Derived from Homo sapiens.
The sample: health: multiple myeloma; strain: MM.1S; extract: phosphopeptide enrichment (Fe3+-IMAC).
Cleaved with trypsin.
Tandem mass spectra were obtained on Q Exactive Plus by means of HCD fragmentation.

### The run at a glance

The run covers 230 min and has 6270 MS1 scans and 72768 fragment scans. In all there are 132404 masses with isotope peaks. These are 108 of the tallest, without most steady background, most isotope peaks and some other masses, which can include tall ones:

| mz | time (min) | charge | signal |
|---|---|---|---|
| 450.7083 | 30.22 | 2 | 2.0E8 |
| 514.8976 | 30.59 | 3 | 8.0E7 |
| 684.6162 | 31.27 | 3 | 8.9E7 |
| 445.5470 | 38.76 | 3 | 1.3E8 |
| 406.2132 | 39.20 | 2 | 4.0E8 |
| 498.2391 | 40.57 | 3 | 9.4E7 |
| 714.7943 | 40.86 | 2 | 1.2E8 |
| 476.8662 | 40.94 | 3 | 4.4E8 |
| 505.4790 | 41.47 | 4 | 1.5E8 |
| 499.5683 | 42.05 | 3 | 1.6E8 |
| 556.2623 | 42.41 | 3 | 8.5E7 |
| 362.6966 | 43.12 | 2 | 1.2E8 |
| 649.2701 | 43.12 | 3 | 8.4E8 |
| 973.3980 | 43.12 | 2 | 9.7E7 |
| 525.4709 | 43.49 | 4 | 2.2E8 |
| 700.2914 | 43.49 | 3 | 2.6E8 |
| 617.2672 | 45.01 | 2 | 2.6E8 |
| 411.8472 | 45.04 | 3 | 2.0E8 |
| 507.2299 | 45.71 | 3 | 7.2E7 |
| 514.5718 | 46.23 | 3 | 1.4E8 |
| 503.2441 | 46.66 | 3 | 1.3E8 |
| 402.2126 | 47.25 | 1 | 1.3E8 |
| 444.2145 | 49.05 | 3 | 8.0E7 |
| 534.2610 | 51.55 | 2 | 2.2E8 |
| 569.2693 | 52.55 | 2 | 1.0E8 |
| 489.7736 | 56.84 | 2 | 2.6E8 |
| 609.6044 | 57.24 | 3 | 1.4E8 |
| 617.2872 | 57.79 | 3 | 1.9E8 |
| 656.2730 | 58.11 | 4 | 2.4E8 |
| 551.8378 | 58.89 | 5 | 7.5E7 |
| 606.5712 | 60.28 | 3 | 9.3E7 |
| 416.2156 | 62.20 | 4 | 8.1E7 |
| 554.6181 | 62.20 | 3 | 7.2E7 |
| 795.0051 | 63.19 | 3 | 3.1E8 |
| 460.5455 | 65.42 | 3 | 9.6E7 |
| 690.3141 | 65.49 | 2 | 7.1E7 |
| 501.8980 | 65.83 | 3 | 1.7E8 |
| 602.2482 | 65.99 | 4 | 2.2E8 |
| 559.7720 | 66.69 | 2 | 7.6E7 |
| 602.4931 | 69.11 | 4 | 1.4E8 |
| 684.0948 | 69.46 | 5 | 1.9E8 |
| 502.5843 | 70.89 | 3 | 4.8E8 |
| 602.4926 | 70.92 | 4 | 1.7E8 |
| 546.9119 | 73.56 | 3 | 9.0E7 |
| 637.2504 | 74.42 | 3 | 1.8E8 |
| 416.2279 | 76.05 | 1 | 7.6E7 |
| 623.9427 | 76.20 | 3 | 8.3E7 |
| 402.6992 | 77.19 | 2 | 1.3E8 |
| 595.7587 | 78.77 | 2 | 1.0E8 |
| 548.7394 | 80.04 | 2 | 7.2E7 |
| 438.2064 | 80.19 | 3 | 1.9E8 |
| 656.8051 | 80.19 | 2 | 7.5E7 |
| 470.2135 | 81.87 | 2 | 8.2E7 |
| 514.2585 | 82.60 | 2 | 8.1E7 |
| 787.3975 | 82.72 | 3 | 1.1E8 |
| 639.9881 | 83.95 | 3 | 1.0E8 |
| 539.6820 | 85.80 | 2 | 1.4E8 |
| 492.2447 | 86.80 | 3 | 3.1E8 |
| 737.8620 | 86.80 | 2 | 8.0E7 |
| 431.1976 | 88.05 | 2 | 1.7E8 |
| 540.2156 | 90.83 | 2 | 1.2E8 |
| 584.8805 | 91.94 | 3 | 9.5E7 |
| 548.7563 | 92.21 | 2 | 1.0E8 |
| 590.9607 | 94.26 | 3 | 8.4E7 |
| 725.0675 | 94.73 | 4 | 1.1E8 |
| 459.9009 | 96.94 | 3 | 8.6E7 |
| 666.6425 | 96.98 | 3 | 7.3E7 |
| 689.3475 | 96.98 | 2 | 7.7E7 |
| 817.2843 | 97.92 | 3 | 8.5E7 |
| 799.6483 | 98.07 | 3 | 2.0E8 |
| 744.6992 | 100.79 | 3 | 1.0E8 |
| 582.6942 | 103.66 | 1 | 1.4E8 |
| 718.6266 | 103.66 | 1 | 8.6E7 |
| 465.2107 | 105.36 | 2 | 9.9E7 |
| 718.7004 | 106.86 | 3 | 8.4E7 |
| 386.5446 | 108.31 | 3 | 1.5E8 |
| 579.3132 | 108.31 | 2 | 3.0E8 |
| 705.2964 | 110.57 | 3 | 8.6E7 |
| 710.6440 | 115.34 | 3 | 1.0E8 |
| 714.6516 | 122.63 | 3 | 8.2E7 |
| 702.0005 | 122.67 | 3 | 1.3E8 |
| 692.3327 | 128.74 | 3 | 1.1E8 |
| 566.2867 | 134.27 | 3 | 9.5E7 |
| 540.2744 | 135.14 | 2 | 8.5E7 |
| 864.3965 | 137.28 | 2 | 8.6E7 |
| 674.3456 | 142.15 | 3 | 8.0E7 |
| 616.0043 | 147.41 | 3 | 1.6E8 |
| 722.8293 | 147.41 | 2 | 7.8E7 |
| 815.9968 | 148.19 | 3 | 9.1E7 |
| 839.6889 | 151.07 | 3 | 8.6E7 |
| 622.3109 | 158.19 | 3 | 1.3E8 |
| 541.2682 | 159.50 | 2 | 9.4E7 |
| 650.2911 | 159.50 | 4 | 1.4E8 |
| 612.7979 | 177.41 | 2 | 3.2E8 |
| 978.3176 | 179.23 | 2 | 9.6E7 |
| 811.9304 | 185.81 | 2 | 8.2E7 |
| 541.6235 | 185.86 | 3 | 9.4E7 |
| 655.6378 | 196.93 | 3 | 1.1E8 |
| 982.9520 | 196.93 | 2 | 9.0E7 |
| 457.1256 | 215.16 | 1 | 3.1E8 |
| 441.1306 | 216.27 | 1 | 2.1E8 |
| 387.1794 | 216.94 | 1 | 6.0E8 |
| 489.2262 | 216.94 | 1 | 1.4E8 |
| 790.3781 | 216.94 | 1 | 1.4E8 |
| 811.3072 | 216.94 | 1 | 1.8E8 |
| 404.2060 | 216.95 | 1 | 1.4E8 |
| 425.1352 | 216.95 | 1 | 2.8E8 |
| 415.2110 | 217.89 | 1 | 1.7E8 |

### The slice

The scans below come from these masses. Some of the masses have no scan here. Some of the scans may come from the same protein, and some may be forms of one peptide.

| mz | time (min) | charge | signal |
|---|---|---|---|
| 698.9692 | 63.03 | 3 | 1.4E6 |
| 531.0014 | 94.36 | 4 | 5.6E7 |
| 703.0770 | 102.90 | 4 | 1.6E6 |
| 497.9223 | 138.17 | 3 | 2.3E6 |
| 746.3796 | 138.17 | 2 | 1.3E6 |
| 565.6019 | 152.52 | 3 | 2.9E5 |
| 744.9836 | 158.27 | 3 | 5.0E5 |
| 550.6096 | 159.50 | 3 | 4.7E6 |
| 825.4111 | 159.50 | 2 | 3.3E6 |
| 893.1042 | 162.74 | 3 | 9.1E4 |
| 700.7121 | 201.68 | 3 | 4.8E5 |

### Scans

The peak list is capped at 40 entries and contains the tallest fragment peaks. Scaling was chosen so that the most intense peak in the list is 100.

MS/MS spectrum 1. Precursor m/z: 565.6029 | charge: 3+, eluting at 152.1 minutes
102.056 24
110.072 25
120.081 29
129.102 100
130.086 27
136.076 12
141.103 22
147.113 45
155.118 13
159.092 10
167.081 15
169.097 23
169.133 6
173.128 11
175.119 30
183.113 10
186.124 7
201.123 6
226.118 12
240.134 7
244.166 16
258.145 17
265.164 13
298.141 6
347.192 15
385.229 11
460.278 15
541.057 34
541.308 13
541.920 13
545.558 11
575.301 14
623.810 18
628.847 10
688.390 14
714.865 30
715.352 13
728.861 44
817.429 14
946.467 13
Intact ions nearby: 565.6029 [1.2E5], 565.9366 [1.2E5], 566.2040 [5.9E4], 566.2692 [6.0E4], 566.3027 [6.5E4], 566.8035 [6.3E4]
Putative peptide: APS(+79.97)IDGKEELDLAEK
Confidence: 0.99
Identified fragments:
| m/z | ion |
|---|---|
| 129.102 | y1-H2O |
| 147.113 | y1 |
| 714.865 | y13-H3PO4++ |
| 130.086 | y1-NH3 |
| 102.056 | imm E |
| 169.097 | b2 |
| 141.103 | a2 |
| 623.810 | y11++ |
| 258.145 | y2-H2O |
| 347.192 | y3 |
| 460.278 | y4 |
| 575.301 | y5 |
| 688.390 | y6 |
| 817.429 | y7 |
| 946.467 | y8 |
| 541.920 | y14+++ |

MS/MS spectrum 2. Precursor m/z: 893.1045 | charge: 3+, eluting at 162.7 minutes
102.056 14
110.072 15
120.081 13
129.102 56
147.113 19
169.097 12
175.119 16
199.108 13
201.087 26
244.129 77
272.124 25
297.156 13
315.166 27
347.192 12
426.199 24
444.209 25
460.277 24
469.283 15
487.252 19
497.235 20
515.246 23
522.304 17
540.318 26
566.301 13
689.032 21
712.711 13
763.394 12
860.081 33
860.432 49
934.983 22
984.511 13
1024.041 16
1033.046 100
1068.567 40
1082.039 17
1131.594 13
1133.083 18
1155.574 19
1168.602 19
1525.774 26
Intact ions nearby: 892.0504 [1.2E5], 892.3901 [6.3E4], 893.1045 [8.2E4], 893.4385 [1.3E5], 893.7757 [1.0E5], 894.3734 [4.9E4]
Relative to scan 1, the neutral mass is about 982.50 Da heavier. The peaks in common include scan 1's y1, y3 and y4.
Putative peptide: SGVAEAPVGSKAPS(+79.97)IDGKEELDLAEK
Confidence: 0.90
Identified fragments:
| m/z | ion |
|---|---|
| 1033.046 | y20-H3PO4++ |
| 244.129 | b3 |
| 129.102 | y1-H2O |
| 1068.567 | y21-H3PO4++ |
| 315.166 | b4 |
| 201.087 | internal AE |
| 540.318 | internal PVGSKA |
| 1525.774 | y14-H3PO4 |
| 444.209 | b5 |
| 272.124 | internal AEA |
| 460.277 | y4 |
| 426.199 | b5-H2O |
| 515.246 | b6 |
| 934.983 | y18-H3PO4++ |
| 497.235 | b6-H2O |
| 487.252 | a6 |
| 147.113 | y1 |
| 1168.602 | y23-H3PO4++ |
| 1133.083 | y22-H3PO4++ |
| 1082.039 | y20++ |
| 102.056 | imm E |
| 566.301 | y10++ |
| 984.511 | y19-H3PO4++ |
| 297.156 | b4-H2O |
| 1131.594 | y10 |
| 169.097 | internal AP |
| 347.192 | y3 |
| 763.394 | y14-H3PO4++ |

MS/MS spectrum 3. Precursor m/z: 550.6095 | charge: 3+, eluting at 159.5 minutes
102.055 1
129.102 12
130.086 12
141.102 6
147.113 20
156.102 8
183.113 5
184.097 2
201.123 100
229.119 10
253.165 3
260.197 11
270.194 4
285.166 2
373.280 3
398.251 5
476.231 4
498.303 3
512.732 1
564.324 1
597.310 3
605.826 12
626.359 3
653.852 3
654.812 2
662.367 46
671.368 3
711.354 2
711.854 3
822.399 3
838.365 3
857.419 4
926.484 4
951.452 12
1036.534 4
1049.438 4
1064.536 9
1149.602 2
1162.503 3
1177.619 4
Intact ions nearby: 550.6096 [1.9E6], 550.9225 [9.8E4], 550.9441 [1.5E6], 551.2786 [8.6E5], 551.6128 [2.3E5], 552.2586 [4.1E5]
Putative peptide: DIIRQPS(+79.97)EEEIIK
Confidence: 0.99
Identified fragments:
| m/z | ion |
|---|---|
| 201.123 | a2 |
| 662.367 | y11-H3PO4++ |
| 147.113 | y1 |
| 129.102 | y1-H2O |
| 130.086 | y1-NH3 |
| 605.826 | y10-H3PO4++ |
| 260.197 | y2 |
| 229.119 | b2 |
| 398.251 | internal IRQ |
| 926.484 | y8-H3PO4 |
| 270.194 | internal IR |
| 711.854 | y11++ isotope |
| 373.280 | y3 |
| 626.359 | b5 |
| 498.303 | b4 |
| 711.354 | y11++ |
| 654.812 | y10++ |
| 285.166 | internal RQ |
| 102.055 | imm E |
| 512.732 | y8++ |

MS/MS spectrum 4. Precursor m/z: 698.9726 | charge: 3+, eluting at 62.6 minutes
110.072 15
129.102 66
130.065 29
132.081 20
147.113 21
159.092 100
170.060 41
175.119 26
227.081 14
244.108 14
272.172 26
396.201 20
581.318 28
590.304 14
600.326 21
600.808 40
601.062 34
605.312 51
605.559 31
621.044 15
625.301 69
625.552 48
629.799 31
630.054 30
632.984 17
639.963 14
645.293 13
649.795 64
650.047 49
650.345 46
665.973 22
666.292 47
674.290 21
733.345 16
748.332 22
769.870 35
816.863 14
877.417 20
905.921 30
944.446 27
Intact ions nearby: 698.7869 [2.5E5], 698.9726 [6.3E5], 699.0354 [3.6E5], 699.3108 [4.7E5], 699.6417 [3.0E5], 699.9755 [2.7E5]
Putative peptide: WGSQGNRTPS(+79.97)PNSNEQQK
Confidence: 0.65
Other possibilities: WGSQGNRT(+79.97)PSPNSNEQQK (confidence 0.25)
Identified fragments, taking the likeliest candidate:
| m/z | ion |
|---|---|
| 159.092 | imm W |
| 129.102 | y1-H2O |
| 769.870 | y14-H3PO4++ |
| 905.921 | y17-H3PO4++ |
| 944.446 | y8 |
| 147.113 | y1 |
| 877.417 | y16-H3PO4++ |
| 733.345 | y6 |
| 244.108 | b2 |

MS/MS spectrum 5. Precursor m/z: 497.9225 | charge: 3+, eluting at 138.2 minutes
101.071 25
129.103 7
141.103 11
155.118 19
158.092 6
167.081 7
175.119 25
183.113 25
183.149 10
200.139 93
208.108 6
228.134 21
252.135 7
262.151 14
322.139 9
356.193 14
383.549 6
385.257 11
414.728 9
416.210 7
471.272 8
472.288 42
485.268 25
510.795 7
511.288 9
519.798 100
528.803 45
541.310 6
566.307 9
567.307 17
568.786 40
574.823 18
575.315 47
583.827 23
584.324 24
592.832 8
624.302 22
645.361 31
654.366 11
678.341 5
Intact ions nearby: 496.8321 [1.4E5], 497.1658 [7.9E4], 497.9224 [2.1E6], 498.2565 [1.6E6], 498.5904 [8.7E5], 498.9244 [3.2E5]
Putative peptide: NLQPLMRS(+79.97)PISR
Confidence: 0.99
Identified fragments:
| m/z | ion |
|---|---|
| 519.798 | y9-H3PO4++ |
| 200.139 | a2 |
| 472.288 | y4 |
| 568.786 | y9++ |
| 101.071 | imm Q |
| 175.119 | y1 |
| 584.324 | y10-H3PO4++ isotope |
| 583.827 | y10-H3PO4++ |
| 624.302 | y10-NH3++ |
| 228.134 | b2 |
| 262.151 | y2 |
| 356.193 | b3 |
| 414.728 | y7-H3PO4++ |
| 471.272 | y8-H3PO4++ |
| 541.310 | y5-H3PO4 |
| 158.092 | y1-NH3 |

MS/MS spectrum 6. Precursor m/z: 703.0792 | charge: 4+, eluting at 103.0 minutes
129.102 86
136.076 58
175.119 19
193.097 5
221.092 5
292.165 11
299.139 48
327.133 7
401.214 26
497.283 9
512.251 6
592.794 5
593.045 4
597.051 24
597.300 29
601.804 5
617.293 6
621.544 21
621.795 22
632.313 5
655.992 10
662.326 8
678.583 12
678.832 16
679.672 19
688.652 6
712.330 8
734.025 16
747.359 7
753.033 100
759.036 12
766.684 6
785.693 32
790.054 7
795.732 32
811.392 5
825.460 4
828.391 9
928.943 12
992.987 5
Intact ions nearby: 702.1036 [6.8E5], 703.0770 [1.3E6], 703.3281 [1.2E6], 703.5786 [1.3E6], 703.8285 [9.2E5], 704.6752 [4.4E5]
Putative peptide: YYKGYAAGAQPRPSANRENFS(+79.97)PER
Confidence: 0.75
Other possibilities: none of these (confidence 0.25)
Identified fragments:
| m/z | ion |
|---|---|
| 136.076 | imm Y |
| 299.139 | a2 |
| 785.693 | y21+++ |
| 401.214 | y3 |
| 621.795 | y22++++ isotope |
| 621.544 | y22++++ |
| 175.119 | y1 |
| 678.832 | precursor-H3PO4++++ isotope |
| 678.583 | precursor-H3PO4++++ |
| 828.391 | y22+++ |
| 712.330 | y19+++ |
| 747.359 | b14-NH3++ |
| 327.133 | b2 |
| 512.251 | b4 |
| 688.652 | y18+++ |
| 766.684 | y20+++ |

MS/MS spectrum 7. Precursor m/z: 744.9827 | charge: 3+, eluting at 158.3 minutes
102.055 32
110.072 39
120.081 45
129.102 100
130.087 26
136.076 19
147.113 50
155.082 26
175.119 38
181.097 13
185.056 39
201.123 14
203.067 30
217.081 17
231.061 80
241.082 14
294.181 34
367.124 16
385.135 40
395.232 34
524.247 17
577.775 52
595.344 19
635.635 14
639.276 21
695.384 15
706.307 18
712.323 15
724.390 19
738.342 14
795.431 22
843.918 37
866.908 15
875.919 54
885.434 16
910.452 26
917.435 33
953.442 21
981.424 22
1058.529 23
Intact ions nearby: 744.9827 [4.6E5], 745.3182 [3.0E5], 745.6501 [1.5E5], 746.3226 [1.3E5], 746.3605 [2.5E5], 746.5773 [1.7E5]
Putative peptide: DDAT(+79.97)PVRDEPM(+15.99)DAESITFK
Confidence: 0.99
Identified fragments:
| m/z | ion |
|---|---|
| 129.102 | y1-H2O |
| 231.061 | b2 |
| 875.919 | y15++ |
| 577.775 | y10++ |
| 147.113 | y1 |
| 120.081 | imm F |
| 385.135 | b4-H3PO4 |
| 843.918 | y15-CH4SO++ |
| 294.181 | y2 |
| 395.232 | y3 |
| 917.435 | y16-H3PO4++ |
| 102.055 | imm E |
| 203.067 | a2 |
| 130.087 | y1-NH3 |
| 910.452 | y8 |
| 981.424 | b9-H3PO4 |
| 795.431 | y7 |
| 724.390 | y6 |
| 595.344 | y5 |
| 217.081 | internal ES |
| 712.323 | precursor-H3PO4+++ |
| 866.908 | y15-H2O++ |
| 201.123 | internal SI |

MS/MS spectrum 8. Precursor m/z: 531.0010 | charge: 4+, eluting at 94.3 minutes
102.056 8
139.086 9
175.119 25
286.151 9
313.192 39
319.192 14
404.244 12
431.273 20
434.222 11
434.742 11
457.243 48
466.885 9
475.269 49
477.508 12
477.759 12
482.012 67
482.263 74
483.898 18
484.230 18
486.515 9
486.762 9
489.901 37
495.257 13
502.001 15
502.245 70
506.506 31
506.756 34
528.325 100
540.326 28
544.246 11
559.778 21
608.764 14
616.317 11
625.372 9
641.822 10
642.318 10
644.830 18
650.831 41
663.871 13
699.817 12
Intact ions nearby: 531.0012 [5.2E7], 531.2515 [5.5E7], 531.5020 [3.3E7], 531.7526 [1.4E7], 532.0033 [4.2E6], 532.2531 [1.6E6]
Putative peptide: no confident match

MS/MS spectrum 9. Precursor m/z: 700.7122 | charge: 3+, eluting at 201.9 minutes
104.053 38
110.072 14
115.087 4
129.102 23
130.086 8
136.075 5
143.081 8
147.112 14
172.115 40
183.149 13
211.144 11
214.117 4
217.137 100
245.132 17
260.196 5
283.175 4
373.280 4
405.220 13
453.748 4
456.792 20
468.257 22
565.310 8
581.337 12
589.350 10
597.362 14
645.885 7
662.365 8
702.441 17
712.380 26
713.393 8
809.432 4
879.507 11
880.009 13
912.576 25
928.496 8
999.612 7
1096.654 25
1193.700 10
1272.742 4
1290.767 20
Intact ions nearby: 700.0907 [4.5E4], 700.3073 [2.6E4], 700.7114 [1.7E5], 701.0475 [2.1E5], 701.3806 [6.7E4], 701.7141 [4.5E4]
Putative peptide: MLGQKAT(+79.97)PPPSPLLSELLK
Confidence: 0.99
Identified fragments:
| m/z | ion |
|---|---|
| 217.137 | a2 |
| 104.053 | imm M |
| 712.380 | b7-H3PO4 |
| 912.576 | y8 |
| 1096.654 | y10 |
| 129.102 | y1-H2O |
| 456.792 | y8++ |
| 1290.767 | y12 |
| 702.441 | y6 |
| 245.132 | b2 |
| 147.112 | y1 |
| 597.362 | y11++ |
| 405.220 | b8-H3PO4++ |
| 183.149 | internal PL-CO |
| 880.009 | y17-H3PO4++ isotope |
| 211.144 | internal PL |
| 879.507 | y17-H3PO4++ |
| 589.350 | y5 |
| 1193.700 | y11 |
| 928.496 | y17++ |
| 130.086 | y1-NH3 |
| 645.885 | y12++ |
| 999.612 | y9 |
| 260.196 | y2 |
| 809.432 | b8-H3PO4 |
| 1272.742 | y12-H2O |
| 453.748 | b9-H3PO4++ |
| 373.280 | y3 |

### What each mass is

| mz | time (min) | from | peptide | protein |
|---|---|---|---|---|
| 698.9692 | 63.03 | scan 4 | WGSQGNRTPS(+79.97)PNSNEQQK (site uncertain) | DEF6 |
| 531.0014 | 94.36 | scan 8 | unassigned | - |
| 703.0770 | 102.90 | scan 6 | YYKGYAAGAQPRPSANRENFS(+79.97)PER (uncertain) | RBBP6, if the peptide is right |
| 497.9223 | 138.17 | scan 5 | NLQPLMRS(+79.97)PISR | RBBP6 |
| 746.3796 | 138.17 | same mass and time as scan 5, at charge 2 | NLQPLMRS(+79.97)PISR | RBBP6 |
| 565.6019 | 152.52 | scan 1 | APS(+79.97)IDGKEELDLAEK | BRD8 (or a close relative) |
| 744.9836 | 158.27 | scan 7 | DDAT(+79.97)PVRDEPM(+15.99)DAESITFK | RBBP6 |
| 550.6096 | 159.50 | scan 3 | DIIRQPS(+79.97)EEEIIK | PEA15 |
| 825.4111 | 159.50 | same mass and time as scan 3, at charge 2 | DIIRQPS(+79.97)EEEIIK | PEA15 |
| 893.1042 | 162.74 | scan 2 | SGVAEAPVGSKAPS(+79.97)IDGKEELDLAEK | BRD8 (or a close relative) |
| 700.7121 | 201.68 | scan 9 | MLGQKAT(+79.97)PPPSPLLSELLK | BRD8 (or a close relative) |

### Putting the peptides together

- Scans 1, 2 and 9: 3 peptides of Isoform 2 of Bromodomain-containing protein 8 (BRD8, Q9H0E9-2). These scans cover residues 258-276 and 447-472 of its 951 residues. Each could also come from a close relative.
- Scans 5 and 7: 2 peptides of E3 ubiquitin-protein ligase RBBP6 (RBBP6, Q7Z6E9). These scans cover residues 353-364 and 981-999 of its 1792 residues. Scan 6 may belong here too.